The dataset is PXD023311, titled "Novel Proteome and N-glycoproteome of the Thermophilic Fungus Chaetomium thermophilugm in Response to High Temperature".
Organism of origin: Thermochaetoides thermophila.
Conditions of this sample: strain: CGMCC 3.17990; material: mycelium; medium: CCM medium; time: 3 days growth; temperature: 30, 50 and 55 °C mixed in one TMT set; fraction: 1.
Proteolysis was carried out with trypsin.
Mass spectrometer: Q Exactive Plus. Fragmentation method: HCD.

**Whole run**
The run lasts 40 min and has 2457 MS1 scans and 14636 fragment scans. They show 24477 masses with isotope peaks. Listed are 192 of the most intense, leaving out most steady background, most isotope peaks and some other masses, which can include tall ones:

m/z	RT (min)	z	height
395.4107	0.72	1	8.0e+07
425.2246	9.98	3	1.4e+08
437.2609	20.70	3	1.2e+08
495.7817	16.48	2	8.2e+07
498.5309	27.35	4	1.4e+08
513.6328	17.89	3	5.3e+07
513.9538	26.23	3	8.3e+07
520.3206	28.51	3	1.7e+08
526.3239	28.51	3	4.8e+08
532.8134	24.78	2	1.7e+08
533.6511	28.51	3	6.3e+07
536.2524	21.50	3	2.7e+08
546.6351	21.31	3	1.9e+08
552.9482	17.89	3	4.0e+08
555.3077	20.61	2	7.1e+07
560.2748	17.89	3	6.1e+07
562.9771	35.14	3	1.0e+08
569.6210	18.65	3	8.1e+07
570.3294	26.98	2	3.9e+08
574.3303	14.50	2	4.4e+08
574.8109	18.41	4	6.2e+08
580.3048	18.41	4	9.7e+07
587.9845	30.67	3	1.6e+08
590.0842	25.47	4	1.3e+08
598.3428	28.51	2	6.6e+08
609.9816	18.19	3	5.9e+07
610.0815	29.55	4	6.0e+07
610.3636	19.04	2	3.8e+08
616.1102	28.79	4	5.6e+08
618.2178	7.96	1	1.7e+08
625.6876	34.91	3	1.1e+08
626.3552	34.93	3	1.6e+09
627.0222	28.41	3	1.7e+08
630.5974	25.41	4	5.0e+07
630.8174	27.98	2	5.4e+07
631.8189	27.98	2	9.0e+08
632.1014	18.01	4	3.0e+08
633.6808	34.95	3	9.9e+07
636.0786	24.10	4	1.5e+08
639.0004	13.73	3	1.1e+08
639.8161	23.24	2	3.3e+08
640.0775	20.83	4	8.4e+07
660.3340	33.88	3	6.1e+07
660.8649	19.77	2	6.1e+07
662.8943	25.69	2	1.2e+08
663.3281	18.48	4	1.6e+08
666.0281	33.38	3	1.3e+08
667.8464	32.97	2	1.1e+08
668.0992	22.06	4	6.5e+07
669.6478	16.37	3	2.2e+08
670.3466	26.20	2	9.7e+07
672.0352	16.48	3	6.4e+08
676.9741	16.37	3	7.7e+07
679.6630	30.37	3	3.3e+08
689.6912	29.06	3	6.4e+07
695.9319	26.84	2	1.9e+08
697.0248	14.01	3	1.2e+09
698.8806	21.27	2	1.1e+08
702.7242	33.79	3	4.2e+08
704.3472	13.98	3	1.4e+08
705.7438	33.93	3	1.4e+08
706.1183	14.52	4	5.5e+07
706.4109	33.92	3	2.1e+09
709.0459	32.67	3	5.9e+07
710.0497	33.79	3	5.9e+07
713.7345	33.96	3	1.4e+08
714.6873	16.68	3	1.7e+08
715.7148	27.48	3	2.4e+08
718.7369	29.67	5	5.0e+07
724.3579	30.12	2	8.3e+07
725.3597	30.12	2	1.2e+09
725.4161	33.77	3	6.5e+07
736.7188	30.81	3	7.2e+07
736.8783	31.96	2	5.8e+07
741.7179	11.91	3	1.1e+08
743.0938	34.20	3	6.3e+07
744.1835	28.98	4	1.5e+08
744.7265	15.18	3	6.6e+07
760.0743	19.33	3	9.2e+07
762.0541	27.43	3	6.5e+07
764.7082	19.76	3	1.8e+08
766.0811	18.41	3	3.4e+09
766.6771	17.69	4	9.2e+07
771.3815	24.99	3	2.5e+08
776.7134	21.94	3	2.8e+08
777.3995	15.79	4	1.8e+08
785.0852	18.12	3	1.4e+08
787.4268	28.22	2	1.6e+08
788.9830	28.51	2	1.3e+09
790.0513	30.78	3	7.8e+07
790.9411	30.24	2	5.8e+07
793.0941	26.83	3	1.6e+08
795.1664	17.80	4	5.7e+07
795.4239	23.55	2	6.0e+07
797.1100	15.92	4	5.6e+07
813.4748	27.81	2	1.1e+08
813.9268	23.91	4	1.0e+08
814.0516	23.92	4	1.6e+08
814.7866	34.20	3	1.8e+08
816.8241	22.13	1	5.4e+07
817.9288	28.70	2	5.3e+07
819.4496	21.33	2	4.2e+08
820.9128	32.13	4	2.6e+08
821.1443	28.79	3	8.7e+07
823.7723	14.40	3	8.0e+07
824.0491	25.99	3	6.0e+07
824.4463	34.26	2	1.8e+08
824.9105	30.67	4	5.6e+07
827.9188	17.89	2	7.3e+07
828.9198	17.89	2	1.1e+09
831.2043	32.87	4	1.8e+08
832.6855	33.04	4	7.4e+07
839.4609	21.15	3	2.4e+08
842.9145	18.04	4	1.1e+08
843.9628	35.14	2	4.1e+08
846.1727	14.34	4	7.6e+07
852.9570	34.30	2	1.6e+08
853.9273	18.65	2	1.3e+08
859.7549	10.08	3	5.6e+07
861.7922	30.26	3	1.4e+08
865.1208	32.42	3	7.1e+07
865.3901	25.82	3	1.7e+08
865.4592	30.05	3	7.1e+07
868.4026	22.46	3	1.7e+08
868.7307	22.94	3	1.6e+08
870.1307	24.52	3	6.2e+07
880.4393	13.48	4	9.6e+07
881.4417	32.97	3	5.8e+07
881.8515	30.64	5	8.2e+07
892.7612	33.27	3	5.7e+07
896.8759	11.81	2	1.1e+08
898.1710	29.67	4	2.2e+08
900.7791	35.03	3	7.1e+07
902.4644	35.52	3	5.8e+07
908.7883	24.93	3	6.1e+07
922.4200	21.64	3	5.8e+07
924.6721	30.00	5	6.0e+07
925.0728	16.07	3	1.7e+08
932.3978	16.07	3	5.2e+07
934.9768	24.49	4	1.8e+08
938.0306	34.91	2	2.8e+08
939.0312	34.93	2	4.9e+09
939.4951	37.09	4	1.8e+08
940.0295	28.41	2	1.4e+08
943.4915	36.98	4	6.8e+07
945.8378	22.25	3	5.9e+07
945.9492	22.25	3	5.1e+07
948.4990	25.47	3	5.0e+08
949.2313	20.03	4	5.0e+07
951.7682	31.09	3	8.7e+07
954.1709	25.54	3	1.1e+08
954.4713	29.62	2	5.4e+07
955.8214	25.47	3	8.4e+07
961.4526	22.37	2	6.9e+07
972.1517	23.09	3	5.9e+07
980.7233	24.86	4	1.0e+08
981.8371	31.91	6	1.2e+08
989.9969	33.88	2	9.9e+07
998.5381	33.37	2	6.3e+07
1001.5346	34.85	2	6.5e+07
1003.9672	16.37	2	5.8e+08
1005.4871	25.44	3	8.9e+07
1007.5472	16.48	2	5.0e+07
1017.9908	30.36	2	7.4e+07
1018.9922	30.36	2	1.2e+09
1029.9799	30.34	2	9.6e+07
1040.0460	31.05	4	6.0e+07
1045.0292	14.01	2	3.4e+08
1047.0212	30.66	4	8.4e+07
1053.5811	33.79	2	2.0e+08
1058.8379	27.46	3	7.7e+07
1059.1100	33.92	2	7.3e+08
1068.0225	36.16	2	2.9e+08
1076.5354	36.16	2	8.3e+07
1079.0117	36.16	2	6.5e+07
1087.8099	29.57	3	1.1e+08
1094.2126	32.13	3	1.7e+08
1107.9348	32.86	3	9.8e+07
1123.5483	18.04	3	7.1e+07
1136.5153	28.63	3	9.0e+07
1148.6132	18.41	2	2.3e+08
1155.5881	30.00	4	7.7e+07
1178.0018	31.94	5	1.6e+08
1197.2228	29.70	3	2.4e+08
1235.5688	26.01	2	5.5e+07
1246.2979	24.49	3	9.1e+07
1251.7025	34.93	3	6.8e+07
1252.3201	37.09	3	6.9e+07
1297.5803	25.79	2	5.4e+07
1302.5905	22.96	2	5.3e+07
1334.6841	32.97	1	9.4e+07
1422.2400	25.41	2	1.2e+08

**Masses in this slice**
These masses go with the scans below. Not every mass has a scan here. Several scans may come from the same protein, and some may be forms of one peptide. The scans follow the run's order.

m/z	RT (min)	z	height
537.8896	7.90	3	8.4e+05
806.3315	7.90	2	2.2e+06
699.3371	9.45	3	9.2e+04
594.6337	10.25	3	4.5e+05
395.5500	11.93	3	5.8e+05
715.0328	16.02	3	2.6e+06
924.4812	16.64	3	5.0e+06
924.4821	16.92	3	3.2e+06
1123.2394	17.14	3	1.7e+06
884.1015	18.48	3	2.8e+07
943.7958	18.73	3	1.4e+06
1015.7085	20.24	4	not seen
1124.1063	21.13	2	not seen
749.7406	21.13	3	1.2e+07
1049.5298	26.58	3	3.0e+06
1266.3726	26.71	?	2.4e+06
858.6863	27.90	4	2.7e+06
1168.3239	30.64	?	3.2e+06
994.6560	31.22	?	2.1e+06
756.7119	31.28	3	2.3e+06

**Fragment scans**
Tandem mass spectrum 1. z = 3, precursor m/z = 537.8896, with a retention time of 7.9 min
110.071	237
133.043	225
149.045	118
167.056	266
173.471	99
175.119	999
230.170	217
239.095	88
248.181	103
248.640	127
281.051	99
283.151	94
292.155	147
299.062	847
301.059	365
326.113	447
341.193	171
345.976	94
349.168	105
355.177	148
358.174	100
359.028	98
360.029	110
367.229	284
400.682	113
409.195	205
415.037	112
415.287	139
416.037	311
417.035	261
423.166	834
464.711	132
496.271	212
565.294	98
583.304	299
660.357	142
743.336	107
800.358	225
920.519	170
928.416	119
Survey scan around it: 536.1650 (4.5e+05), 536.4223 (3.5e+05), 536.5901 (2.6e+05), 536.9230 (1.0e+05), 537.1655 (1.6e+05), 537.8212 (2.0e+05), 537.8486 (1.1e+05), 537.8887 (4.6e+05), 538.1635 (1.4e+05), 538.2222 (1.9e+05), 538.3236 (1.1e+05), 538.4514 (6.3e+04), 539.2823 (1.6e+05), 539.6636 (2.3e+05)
Likeliest peptide: [TMT6plex]-HESC[Carbamidomethyl]GQC[Carbamidomethyl]TPC[Trioxidation]R
Confidence: strong
Other candidates: nothing close
Source protein: NADH dehydrogenase [ubiquinone] flavoprotein 1, mitochondrial (CTHT_0040970, G0SA46, Chaetomium thermophilum)
Ion assignments: 175.119 -> y1 | 326.113 -> y2 | 423.166 -> y3 | 367.229 -> b1 | 496.271 -> b2 | 248.640 -> b2++ | 583.304 -> b3 | 292.155 -> b3++ | 743.336 -> b4 | 800.358 -> b5 | 400.682 -> b5++ | 928.416 -> b6 | 464.711 -> b6++ | 565.294 -> b3-H2O | 283.151 -> b3-H2O++ | 110.071 -> immonium H | 133.043 -> immonium C(cam) | 230.170 -> tag ion

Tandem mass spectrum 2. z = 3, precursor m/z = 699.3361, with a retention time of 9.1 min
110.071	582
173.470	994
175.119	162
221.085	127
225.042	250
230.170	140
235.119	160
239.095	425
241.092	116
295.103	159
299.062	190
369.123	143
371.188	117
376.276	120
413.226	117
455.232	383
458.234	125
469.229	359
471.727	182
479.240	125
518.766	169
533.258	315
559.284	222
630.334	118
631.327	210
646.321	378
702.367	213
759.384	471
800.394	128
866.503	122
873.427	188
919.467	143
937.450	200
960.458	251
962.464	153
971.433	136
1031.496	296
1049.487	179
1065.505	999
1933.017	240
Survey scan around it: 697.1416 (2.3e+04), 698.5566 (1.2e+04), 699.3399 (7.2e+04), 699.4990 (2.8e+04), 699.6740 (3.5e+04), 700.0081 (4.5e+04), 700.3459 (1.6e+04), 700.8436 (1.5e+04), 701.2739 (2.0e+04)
Likeliest peptide: [TMT6plex]-TNEGAGNSAPSNAHTGPER
Confidence: very strong
Other candidates: nothing close
Source protein: Zeta toxin domain-containing protein (CTHT_0070960, G0SFI6, Chaetomium thermophilum)
Ion assignments: 175.119 -> y1 | 458.234 -> y4 | 559.284 -> y5 | 1065.505 -> y10 | 533.258 -> y10++ | 631.327 -> b4 | 702.367 -> b5 | 759.384 -> b6 | 873.427 -> b7 | 960.458 -> b8 | 1031.496 -> b9 | 110.071 -> immonium H | 230.170 -> tag ion

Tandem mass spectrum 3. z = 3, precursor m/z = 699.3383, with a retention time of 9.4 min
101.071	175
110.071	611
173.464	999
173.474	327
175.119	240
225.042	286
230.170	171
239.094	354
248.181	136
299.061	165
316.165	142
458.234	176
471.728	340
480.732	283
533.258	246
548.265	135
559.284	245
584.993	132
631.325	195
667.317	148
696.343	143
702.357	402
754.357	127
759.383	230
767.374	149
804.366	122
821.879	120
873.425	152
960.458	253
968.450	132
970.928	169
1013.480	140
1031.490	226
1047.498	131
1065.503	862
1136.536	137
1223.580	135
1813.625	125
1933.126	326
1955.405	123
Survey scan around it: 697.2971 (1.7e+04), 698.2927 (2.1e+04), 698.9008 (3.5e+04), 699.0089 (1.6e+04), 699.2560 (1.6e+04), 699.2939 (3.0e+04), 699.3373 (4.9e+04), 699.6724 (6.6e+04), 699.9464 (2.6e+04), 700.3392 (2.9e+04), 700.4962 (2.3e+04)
Same precursor as scan 2 and at about the same time. The peaks in common include scan 2's b7, b8, b9, y1, y4, y5, y10 and y10++.
Likeliest peptide: [TMT6plex]-TNEGAGNSAPSNAHTGPER
Confidence: very strong
Other candidates: nothing close
Source protein: Zeta toxin domain-containing protein (CTHT_0070960, G0SFI6, Chaetomium thermophilum)
Ion assignments: 175.119 -> y1 | 458.234 -> y4 | 559.284 -> y5 | 696.343 -> y6 | 767.374 -> y7 | 968.450 -> y9 | 1065.503 -> y10 | 533.258 -> y10++ | 1136.536 -> y11 | 1223.580 -> y12 | 631.325 -> b4 | 702.357 -> b5 | 759.383 -> b6 | 873.425 -> b7 | 960.458 -> b8 | 1031.490 -> b9 | 1047.498 -> y10-H2O | 1013.480 -> b9-H2O | 110.071 -> immonium H | 230.170 -> tag ion

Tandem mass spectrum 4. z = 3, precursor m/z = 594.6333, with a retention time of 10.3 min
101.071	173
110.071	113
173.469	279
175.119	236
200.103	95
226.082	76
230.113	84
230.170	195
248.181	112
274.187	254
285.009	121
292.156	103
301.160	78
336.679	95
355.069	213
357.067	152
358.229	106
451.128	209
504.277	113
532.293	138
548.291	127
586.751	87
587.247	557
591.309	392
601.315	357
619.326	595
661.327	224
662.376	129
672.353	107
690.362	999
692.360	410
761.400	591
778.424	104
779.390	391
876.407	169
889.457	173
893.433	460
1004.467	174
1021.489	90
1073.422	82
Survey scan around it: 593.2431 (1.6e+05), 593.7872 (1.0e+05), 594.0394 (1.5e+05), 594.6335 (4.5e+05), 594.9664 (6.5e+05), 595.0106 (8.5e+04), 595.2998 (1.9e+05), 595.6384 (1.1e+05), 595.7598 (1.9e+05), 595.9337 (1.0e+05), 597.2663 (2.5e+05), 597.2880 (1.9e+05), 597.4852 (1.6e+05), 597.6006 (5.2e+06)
Likeliest peptide: [TMT6plex]-QSSSAAQNSTSTEVR
Confidence: very strong
Other candidates: nothing close
Source protein: Acetolactate synthase (CTHT_0031330, G0S4K5, Chaetomium thermophilum)
Ion assignments: 175.119 -> y1 | 274.187 -> y2 | 504.277 -> y4 | 591.309 -> y5 | 692.360 -> y6 | 779.390 -> y7 | 893.433 -> y8 | 1021.489 -> y9 | 358.229 -> b1 | 532.293 -> b3 | 619.326 -> b4 | 690.362 -> b5 | 761.400 -> b6 | 889.457 -> b7 | 876.407 -> y8-NH3 | 1004.467 -> y9-NH3 | 601.315 -> b4-H2O | 672.353 -> b5-H2O | 200.103 -> int AQ | 230.113 -> int SAA | 101.071 -> immonium Q | 230.170 -> tag ion

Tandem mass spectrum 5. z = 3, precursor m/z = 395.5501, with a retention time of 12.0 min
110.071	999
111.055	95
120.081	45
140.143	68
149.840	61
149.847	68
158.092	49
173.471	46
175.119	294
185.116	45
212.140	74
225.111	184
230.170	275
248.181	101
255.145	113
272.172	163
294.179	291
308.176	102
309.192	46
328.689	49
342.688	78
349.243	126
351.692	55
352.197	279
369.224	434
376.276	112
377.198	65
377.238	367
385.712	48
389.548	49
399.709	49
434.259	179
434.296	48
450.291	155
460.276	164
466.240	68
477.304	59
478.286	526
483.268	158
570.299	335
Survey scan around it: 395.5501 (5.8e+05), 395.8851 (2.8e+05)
Likeliest peptide: [TMT6plex]-FTHSNPPR
Confidence: very strong
Other candidates: nothing close
Source protein: Uncharacterized protein (CTHT_0064040, G0SEK2, Chaetomium thermophilum)
Ion assignments: 175.119 -> y1 | 272.172 -> y2 | 369.224 -> y3 | 185.116 -> y3++ | 483.268 -> y4 | 570.299 -> y5 | 377.238 -> b1 | 478.286 -> b2 | 308.176 -> b3++ | 351.692 -> b4++ | 158.092 -> y1-NH3 | 255.145 -> y2-NH3 | 352.197 -> y3-NH3 | 466.240 -> y4-NH3 | 460.276 -> b2-H2O | 342.688 -> b4-H2O++ | 399.709 -> b5-H2O++ | 349.243 -> a1 | 450.291 -> a2 | 389.548 -> p-H2O+++ | 110.071 -> immonium H | 120.081 -> immonium F | 230.170 -> tag ion

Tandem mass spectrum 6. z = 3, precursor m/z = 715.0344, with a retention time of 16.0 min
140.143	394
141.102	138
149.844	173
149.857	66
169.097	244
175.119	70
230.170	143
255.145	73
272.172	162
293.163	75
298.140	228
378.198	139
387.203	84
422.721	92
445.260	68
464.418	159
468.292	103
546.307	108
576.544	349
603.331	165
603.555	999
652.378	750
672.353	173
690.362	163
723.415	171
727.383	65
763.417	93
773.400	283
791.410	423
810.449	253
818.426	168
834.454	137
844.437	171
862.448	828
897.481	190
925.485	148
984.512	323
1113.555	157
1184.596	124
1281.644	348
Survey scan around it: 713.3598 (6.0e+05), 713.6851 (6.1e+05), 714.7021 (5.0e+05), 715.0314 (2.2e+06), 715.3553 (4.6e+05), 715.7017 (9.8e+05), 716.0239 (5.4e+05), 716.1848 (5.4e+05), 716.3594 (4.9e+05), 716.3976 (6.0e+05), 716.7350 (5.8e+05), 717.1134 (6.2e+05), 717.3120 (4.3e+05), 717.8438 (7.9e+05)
Likeliest peptide: [TMT6plex]-GASTGSTAPAESSSAPSPVPR
Confidence: very strong
Other candidates: nothing close
Source protein: DUF2433 domain-containing protein (CTHT_0043510, G0S8V0, Chaetomium thermophilum)
Ion assignments: 175.119 -> y1 | 272.172 -> y2 | 468.292 -> y4 | 652.378 -> y6 | 723.415 -> y7 | 810.449 -> y8 | 897.481 -> y9 | 984.512 -> y10 | 1113.555 -> y11 | 1184.596 -> y12 | 1281.644 -> y13 | 445.260 -> b3 | 546.307 -> b4 | 603.331 -> b5 | 690.362 -> b6 | 791.410 -> b7 | 862.448 -> b8 | 255.145 -> y2-NH3 | 672.353 -> b6-H2O | 773.400 -> b7-H2O | 844.437 -> b8-H2O | 763.417 -> a7 | 834.454 -> a8 | 141.102 -> int AP-CO | 169.097 -> int AP | 298.140 -> int PAE | 230.170 -> tag ion

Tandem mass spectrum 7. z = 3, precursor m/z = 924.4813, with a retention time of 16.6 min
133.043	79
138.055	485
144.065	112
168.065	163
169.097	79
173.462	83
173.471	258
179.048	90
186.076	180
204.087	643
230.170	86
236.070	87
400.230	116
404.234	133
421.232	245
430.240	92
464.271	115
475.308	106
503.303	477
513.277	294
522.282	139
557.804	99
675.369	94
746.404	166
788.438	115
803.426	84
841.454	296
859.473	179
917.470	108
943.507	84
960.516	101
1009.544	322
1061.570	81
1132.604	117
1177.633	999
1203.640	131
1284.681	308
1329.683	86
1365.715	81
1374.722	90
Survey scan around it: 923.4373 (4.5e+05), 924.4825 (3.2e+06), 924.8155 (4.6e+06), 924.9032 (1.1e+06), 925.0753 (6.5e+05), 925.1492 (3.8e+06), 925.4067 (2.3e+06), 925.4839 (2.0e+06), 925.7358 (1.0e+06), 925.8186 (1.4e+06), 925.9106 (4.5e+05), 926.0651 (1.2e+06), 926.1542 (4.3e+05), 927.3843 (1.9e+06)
Likeliest peptide: [TMT6plex]-SSVPSTATTAASTPAPAPATTAPAGR with O-linked sugar of composition HexNAc1 (+203.079 Da); the site is not settled
Confidence: strong
Other candidates: nothing close
Source protein: Uncharacterized protein (CTHT_0009840, G0S0F5, Chaetomium thermophilum)
Ion assignments: 400.230 -> y4 | 841.454 -> y9 | 421.232 -> y9++ | 1009.544 -> y11 | 1177.633 -> y13 | 1365.715 -> y15 | 404.234 -> b2 | 503.303 -> b3 | 788.438 -> b6 | 859.473 -> b7 | 960.516 -> b8 | 1061.570 -> b9 | 1132.604 -> b10 | 1203.640 -> b11 | 475.308 -> a3 | 138.055 -> ox HexNAc fragment | 144.065 -> ox HexNAc fragment | 168.065 -> ox HexNAc-2H2O | 186.076 -> ox HexNAc-H2O | 204.087 -> ox HexNAc | 1284.681 -> Y0++ | 169.097 -> int PA | 230.170 -> tag ion

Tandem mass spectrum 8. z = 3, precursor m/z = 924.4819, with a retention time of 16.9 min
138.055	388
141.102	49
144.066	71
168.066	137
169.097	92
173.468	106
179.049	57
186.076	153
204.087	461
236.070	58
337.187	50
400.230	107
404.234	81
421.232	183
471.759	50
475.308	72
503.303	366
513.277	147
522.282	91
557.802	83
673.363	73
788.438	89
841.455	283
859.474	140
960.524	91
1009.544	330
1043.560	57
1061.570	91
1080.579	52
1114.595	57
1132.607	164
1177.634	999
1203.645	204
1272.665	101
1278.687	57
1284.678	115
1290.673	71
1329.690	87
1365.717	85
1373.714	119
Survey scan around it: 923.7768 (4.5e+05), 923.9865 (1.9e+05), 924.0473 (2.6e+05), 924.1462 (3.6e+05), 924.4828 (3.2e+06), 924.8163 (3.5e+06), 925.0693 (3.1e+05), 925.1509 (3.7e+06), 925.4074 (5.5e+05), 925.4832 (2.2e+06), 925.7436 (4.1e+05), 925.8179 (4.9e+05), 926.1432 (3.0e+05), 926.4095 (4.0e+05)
Likeliest peptide: [TMT6plex]-SSVPSTATTAASTPAPAPATTAPAGR with O-linked sugar of composition HexNAc1 (+203.079 Da); the site is not settled
Confidence: strong
Other candidates: nothing close
Source protein: Uncharacterized protein (CTHT_0009840, G0S0F5, Chaetomium thermophilum)
Ion assignments: 400.230 -> y4 | 673.363 -> y7 | 337.187 -> y7++ | 841.455 -> y9 | 421.232 -> y9++ | 1009.544 -> y11 | 1080.579 -> y12 | 1177.634 -> y13 | 1278.687 -> y14 | 1365.717 -> y15 | 404.234 -> b2 | 503.303 -> b3 | 788.438 -> b6 | 859.474 -> b7 | 960.524 -> b8 | 1061.570 -> b9 | 1132.607 -> b10 | 1203.645 -> b11 | 1290.673 -> b12 | 1043.560 -> b9-H2O | 1114.595 -> b10-H2O | 1272.665 -> b12-H2O | 1373.714 -> b13-H2O | 475.308 -> a3 | 138.055 -> ox HexNAc fragment | 144.066 -> ox HexNAc fragment | 168.066 -> ox HexNAc-2H2O | 186.076 -> ox HexNAc-H2O | 204.087 -> ox HexNAc | 1284.678 -> Y0++ | 141.102 -> int PA-CO | 169.097 -> int PA

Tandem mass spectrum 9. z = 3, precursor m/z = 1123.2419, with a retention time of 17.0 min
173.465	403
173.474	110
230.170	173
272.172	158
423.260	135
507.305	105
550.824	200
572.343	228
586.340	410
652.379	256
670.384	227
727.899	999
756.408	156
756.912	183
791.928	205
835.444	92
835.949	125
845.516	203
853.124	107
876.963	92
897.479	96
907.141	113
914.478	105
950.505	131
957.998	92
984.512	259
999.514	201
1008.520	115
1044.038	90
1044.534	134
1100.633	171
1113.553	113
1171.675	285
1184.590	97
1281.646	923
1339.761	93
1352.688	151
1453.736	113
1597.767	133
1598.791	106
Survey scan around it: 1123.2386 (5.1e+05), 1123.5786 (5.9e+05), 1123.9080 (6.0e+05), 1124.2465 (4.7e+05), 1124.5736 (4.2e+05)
Compared with scan 6, the neutral mass is about 1224.62 Da heavier. The peaks in common include that scan's y2, y6, y9, y10, y11, y12 and y13.
Likeliest peptide: [TMT6plex]-EEK[TMT6plex]PASAPAN[Deamidated]GASTGSTAPAESSSAPSPVPR
Confidence: very strong
Other candidates: nothing close
Source protein: DUF2433 domain-containing protein (CTHT_0043510, G0S8V0, Chaetomium thermophilum)
Ion assignments: 272.172 -> y2 | 652.379 -> y6 | 897.479 -> y9 | 984.512 -> y10 | 1113.553 -> y11 | 1184.590 -> y12 | 1281.646 -> y13 | 1352.688 -> y14 | 1453.736 -> y15 | 845.516 -> b3 | 423.260 -> b3++ | 507.305 -> b5++ | 1100.633 -> b6 | 550.824 -> b6++ | 1171.675 -> b7 | 586.340 -> b7++ | 1339.761 -> b9 | 670.384 -> b9++ | 727.899 -> b10++ | 756.408 -> b11++ | 791.928 -> b12++ | 835.444 -> b13++ | 914.478 -> b15++ | 957.998 -> b16++ | 1008.520 -> b17++ | 1044.038 -> b18++ | 876.963 -> b14-H2O++ | 999.514 -> b17-H2O++ | 230.170 -> tag ion | 756.912 -> b11++ isotope | 835.949 -> b13++ isotope | 1044.534 -> b18++ isotope

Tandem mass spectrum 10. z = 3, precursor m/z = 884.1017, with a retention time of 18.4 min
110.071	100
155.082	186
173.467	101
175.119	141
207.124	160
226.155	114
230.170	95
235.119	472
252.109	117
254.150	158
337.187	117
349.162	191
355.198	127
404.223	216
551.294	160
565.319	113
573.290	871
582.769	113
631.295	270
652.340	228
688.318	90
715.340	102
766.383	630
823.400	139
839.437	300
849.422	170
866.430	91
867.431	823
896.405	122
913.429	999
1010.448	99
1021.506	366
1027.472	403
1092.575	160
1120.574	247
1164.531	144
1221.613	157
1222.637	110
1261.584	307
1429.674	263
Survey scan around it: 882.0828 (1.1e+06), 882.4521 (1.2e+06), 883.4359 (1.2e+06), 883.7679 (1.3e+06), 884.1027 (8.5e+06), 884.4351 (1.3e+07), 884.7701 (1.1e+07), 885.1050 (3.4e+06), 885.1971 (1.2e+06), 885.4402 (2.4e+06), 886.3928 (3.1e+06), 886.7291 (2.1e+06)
Likeliest peptide: [TMT6plex]-GNFTN[Deamidated]TPGVTPAPHNPQDHFNR isolated at M+2
Confidence: very weak
Other candidates: [TMT6plex]-GN[Deamidated]FTNTPGVTPAPHNPQDHFNR isolated at M+2 (very weak); [TMT6plex]-GNFTNTPGVTPAPHNPQDHFNR isolated at M+3 (very weak)
The extra dalton could be deamidation or an isotope peak.
Source protein: Uncharacterized protein (CTHT_0064040, G0SEK2, Chaetomium thermophilum)
Ion assignments, taking the likeliest candidate: 175.119 -> y1 | 573.290 -> y4 | 688.318 -> y5 | 913.429 -> y7 | 1027.472 -> y8 | 1164.531 -> y9 | 582.769 -> y9++ | 1261.584 -> y10 | 631.295 -> y10++ | 1429.674 -> y12 | 715.340 -> y12++ | 896.405 -> y7-NH3 | 1010.448 -> y8-NH3 | 155.082 -> int PG | 207.124 -> int PH-CO | 235.119 -> int PH | 252.109 -> int HN | 254.150 -> int PGV | 349.162 -> int PHN | 355.198 -> int TPGV | 110.071 -> immonium H | 230.170 -> tag ion

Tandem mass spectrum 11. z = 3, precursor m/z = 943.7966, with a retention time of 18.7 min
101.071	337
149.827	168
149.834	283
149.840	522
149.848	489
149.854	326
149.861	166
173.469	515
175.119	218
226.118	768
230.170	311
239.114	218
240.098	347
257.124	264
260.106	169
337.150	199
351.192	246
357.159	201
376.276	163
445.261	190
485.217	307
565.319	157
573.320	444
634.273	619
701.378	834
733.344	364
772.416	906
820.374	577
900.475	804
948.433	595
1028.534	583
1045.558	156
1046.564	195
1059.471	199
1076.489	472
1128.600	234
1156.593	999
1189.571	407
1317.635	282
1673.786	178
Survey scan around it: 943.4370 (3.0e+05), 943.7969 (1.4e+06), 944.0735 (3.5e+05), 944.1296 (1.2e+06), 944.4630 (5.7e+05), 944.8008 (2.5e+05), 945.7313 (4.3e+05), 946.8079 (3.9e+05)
Likeliest peptide: [TMT6plex]-SQQQAQQQPQMQLQQSVGNQC[Carbamidomethyl]R
Confidence: very strong
Other candidates: nothing close
Source protein: Uncharacterized protein (CTHT_0054480, G0SBR2, Chaetomium thermophilum)
Ion assignments: 175.119 -> y1 | 634.273 -> y5 | 733.344 -> y6 | 820.374 -> y7 | 948.433 -> y8 | 1076.489 -> y9 | 1189.571 -> y10 | 1317.635 -> y11 | 1673.786 -> y14 | 445.261 -> b2 | 573.320 -> b3 | 701.378 -> b4 | 772.416 -> b5 | 900.475 -> b6 | 1028.534 -> b7 | 1156.593 -> b8 | 1059.471 -> y9-NH3 | 1128.600 -> a8 | 226.118 -> int QP | 257.124 -> int QQ | 260.106 -> int QM | 357.159 -> int PQM | 485.217 -> int QPQM | 101.071 -> immonium Q | 230.170 -> tag ion

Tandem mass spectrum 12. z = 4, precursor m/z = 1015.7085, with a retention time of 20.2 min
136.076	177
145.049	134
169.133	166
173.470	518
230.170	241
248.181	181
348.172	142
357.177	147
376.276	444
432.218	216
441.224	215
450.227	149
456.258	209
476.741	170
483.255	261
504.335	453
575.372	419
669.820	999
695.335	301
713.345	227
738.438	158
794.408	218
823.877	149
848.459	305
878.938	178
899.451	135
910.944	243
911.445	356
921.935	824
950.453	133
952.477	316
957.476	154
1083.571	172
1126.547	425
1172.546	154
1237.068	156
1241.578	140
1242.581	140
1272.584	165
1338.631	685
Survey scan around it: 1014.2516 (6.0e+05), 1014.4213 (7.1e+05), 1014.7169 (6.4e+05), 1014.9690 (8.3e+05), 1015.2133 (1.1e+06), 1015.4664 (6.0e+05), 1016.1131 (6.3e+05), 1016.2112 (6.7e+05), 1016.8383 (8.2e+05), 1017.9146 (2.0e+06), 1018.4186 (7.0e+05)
Likeliest peptide: [TMT6plex]-ASGPSGAGDDEAAAEAEDEAN[Deamidated]SAPTAPRPADSGSQSVETR isolated at M+1
Confidence: weak
Other candidates: nothing close
Source protein: Serine/threonine-protein phosphatase (CTHT_0002040, G0RZ82, Chaetomium thermophilum), if the peptide is right
Ion assignments: 432.218 -> y8++ | 950.453 -> y9 | 957.476 -> y19++ | 1172.546 -> y23++ | 1237.068 -> y24++ | 1272.584 -> y25++ | 911.445 -> b9-H2O | 230.170 -> tag ion

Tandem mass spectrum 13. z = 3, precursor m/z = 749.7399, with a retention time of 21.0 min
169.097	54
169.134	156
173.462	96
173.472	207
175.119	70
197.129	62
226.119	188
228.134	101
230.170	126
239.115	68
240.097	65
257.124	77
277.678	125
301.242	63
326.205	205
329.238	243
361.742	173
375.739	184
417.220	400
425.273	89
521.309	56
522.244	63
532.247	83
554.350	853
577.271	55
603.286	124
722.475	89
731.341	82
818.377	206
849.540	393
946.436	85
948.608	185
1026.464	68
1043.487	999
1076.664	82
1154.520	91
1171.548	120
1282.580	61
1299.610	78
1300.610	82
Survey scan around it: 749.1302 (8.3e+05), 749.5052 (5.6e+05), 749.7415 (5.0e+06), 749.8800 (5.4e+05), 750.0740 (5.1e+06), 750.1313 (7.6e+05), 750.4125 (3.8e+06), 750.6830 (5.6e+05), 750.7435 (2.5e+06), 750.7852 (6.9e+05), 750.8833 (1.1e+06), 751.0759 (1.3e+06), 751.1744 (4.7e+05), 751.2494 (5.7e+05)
Likeliest peptide: [TMT6plex]-VPQPVVVQQPQSQAN[Deamidated]GGQR
Confidence: very strong
Other candidates: nothing close
Source protein: Uncharacterized protein (CTHT_0026470, G0S6J8, Chaetomium thermophilum)
Ion assignments: 175.119 -> y1 | 417.220 -> y4 | 532.247 -> y5 | 603.286 -> y6 | 731.341 -> y7 | 818.377 -> y8 | 946.436 -> y9 | 1043.487 -> y10 | 522.244 -> y10++ | 1171.548 -> y11 | 1299.610 -> y12 | 329.238 -> b1 | 554.350 -> b3 | 849.540 -> b6 | 948.608 -> b7 | 1076.664 -> b8 | 1026.464 -> y10-NH3 | 1154.520 -> y11-NH3 | 577.271 -> y11-H2O++ | 1282.580 -> y12-NH3 | 301.242 -> a1 | 169.134 -> int PV-CO | 197.129 -> int PV | 226.119 -> int PQ | 228.134 -> int VQ | 257.124 -> int QQ | 521.309 -> int PQPVV | 230.170 -> tag ion | 1300.610 -> y12 isotope

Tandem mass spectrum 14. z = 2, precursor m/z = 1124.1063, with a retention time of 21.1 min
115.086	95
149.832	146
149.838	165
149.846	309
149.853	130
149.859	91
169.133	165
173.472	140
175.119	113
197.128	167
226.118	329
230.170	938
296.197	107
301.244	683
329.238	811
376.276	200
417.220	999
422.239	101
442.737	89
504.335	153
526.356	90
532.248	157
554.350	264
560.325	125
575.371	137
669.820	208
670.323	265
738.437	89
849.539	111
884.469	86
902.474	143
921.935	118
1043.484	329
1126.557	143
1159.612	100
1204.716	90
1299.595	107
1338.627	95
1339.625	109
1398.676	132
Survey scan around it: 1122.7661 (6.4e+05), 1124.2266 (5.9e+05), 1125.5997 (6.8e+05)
The same neutral mass as scan 13, at another charge and at about the same time. Shared peaks include that scan's b1, b3, b6, y1, y4, y5, y10 and y12.
Likeliest peptide: [TMT6plex]-VPQPVVVQQPQSQAN[Deamidated]GGQR
Confidence: strong
Other candidates: nothing close
Source protein: Uncharacterized protein (CTHT_0026470, G0S6J8, Chaetomium thermophilum)
Ion assignments: 175.119 -> y1 | 417.220 -> y4 | 532.248 -> y5 | 1043.484 -> y10 | 1299.595 -> y12 | 1398.676 -> y13 | 329.238 -> b1 | 554.350 -> b3 | 849.539 -> b6 | 1204.716 -> b9 | 301.244 -> a1 | 526.356 -> a3 | 169.133 -> int PV-CO | 197.128 -> int PV | 226.118 -> int PQ | 296.197 -> int PVV | 422.239 -> int PQPV | 230.170 -> tag ion

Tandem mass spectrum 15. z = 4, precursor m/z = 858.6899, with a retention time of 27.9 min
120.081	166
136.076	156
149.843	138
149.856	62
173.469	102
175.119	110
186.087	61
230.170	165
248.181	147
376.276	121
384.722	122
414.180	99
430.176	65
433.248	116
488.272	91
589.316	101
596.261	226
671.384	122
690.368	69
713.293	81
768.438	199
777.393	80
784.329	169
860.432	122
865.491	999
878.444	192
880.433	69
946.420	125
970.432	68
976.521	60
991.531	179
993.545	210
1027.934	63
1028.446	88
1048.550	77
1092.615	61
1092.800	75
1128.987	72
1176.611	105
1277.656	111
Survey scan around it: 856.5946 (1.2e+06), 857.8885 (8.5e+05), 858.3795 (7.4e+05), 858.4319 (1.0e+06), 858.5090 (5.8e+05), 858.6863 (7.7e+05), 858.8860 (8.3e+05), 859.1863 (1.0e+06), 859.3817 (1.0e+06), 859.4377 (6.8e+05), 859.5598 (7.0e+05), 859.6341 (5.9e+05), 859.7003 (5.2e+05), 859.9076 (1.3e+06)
Likeliest peptide: [TMT6plex]-SSGQTSTIGQTPMGQAPM[Oxidation]GQFVQPPPSAGALR isolated at M+2
Confidence: weak
Other candidates: [TMT6plex]-SSGQTSTIGQTPM[Oxidation]GQAPMGQFVQPPPSAGALR isolated at M+2 (weak)
These differ only in where the modification sits.
Source protein: RNA-binding protein VTS1 (CTHT_0027430, G0S749, Chaetomium thermophilum)
Ion assignments, taking the likeliest candidate: 175.119 -> y1 | 671.384 -> y7 | 768.438 -> y8 | 384.722 -> y8++ | 865.491 -> y9 | 433.248 -> y9++ | 993.545 -> y10 | 1092.615 -> y11 | 589.316 -> b4 | 690.368 -> b5 | 777.393 -> b6 | 878.444 -> b7 | 991.531 -> b8 | 1048.550 -> b9 | 1176.611 -> b10 | 1277.656 -> b11 | 976.521 -> y10-NH3 | 488.272 -> y10-H2O++ | 860.432 -> b7-H2O | 186.087 -> int GQ | 414.180 -> int PMGQ | 430.176 -> int PM[Oxidation]GQ | 120.081 -> immonium F | 230.170 -> tag ion

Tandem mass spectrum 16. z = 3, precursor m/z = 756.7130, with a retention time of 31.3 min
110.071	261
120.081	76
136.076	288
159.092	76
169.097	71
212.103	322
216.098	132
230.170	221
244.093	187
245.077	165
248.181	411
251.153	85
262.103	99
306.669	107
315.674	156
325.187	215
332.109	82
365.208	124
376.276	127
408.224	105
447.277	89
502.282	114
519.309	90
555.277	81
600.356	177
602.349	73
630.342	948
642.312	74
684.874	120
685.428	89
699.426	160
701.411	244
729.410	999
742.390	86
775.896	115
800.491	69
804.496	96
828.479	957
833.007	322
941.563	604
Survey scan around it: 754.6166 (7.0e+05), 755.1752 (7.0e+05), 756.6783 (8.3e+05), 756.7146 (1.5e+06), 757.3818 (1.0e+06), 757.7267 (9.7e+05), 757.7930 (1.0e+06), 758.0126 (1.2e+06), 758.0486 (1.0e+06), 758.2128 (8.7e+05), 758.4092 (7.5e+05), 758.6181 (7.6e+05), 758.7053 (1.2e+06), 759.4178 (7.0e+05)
Likeliest peptide: [TMT6plex]-GNTQVVLPNLTESYSSSQD
Confidence: strong
Other candidates: nothing close
Source protein: peptidylprolyl isomerase (CTHT_0030680, G0S447, Chaetomium thermophilum)
Ion assignments: 262.103 -> y2 | 502.282 -> b3 | 630.342 -> b4 | 729.410 -> b5 | 828.479 -> b6 | 941.563 -> b7 | 244.093 -> y2-H2O | 245.077 -> y2-NH3 | 332.109 -> y3-NH3 | 602.349 -> a4 | 701.411 -> a5 | 212.103 -> int PN | 216.098 -> int NT | 325.187 -> int LPN | 555.277 -> int PNLTE | 642.312 -> int PNLTES | 136.076 -> immonium Y | 230.170 -> tag ion

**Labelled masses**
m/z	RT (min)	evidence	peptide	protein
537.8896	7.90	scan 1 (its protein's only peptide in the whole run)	[TMT6plex]-HESC[Carbamidomethyl]GQC[Carbamidomethyl]TPC[Trioxidation]R	NADH dehydrogenase [ubiquinone] flavoprotein 1, mitochondrial (G0SA46) (rests on one peptide)
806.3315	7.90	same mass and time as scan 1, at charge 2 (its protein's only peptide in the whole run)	[TMT6plex]-HESC[Carbamidomethyl]GQC[Carbamidomethyl]TPC[Trioxidation]R	NADH dehydrogenase [ubiquinone] flavoprotein 1, mitochondrial (G0SA46) (rests on one peptide)
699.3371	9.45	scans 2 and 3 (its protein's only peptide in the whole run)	[TMT6plex]-TNEGAGNSAPSNAHTGPER	Zeta toxin domain-containing protein (G0SFI6) (rests on one peptide)
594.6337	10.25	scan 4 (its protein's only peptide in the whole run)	[TMT6plex]-QSSSAAQNSTSTEVR	Acetolactate synthase (G0S4K5) (rests on one peptide)
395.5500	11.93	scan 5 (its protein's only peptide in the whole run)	[TMT6plex]-FTHSNPPR	Uncharacterized protein (G0SEK2) (rests on one peptide)
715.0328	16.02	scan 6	[TMT6plex]-GASTGSTAPAESSSAPSPVPR	DUF2433 domain-containing protein (G0S8V0)
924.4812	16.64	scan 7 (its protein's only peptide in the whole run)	[TMT6plex]-SSVPSTATTAASTPAPAPATTAPAGR, carrying O-linked sugar of composition HexNAc1 (+203.079 Da) at an undetermined site	Uncharacterized protein (G0S0F5) (rests on one peptide)
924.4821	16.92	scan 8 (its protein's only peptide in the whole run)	[TMT6plex]-SSVPSTATTAASTPAPAPATTAPAGR + O-linked sugar of composition HexNAc1 (+203.079 Da) (site open)	Uncharacterized protein (G0S0F5) (rests on one peptide)
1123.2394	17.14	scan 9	[TMT6plex]-EEK[TMT6plex]PASAPAN[Deamidated]GASTGSTAPAESSSAPSPVPR	DUF2433 domain-containing protein (G0S8V0)
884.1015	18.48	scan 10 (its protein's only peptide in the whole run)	[TMT6plex]-GNFTN[Deamidated]TPGVTPAPHNPQDHFNR isolated at M+2 (uncertain)	Uncharacterized protein (G0SEK2) (rests on one peptide)
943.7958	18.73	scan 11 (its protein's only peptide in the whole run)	[TMT6plex]-SQQQAQQQPQMQLQQSVGNQC[Carbamidomethyl]R	Uncharacterized protein (G0SBR2) (rests on one peptide)
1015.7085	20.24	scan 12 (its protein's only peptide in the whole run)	[TMT6plex]-ASGPSGAGDDEAAAEAEDEAN[Deamidated]SAPTAPRPADSGSQSVETR isolated at M+1 (uncertain)	Serine/threonine-protein phosphatase (G0RZ82), if the peptide is right (rests on one peptide)
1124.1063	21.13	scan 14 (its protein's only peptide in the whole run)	[TMT6plex]-VPQPVVVQQPQSQAN[Deamidated]GGQR	Uncharacterized protein (G0S6J8) (rests on one peptide)
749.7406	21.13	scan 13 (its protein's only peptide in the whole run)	[TMT6plex]-VPQPVVVQQPQSQAN[Deamidated]GGQR	Uncharacterized protein (G0S6J8) (rests on one peptide)
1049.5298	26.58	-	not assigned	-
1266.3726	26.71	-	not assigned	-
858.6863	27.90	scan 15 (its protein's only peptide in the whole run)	[TMT6plex]-SSGQTSTIGQTPMGQAPM[Oxidation]GQFVQPPPSAGALR isolated at M+2 (site uncertain)	RNA-binding protein VTS1 (G0S749) (rests on one peptide)
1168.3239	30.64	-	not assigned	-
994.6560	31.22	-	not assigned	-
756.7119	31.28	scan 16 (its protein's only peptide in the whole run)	[TMT6plex]-GNTQVVLPNLTESYSSSQD	peptidylprolyl isomerase (G0S447) (rests on one peptide)

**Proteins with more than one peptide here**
- Scans 5 and 10: 2 peptides of Uncharacterized protein (CTHT_0064040, G0SEK2, Chaetomium thermophilum). These scans cover residues 37-44 and 54-75 of its 223 residues.
- Scans 6 and 9: 2 peptides of DUF2433 domain-containing protein (CTHT_0043510, G0S8V0, Chaetomium thermophilum). These scans cover residues 603-633 of its 803 residues.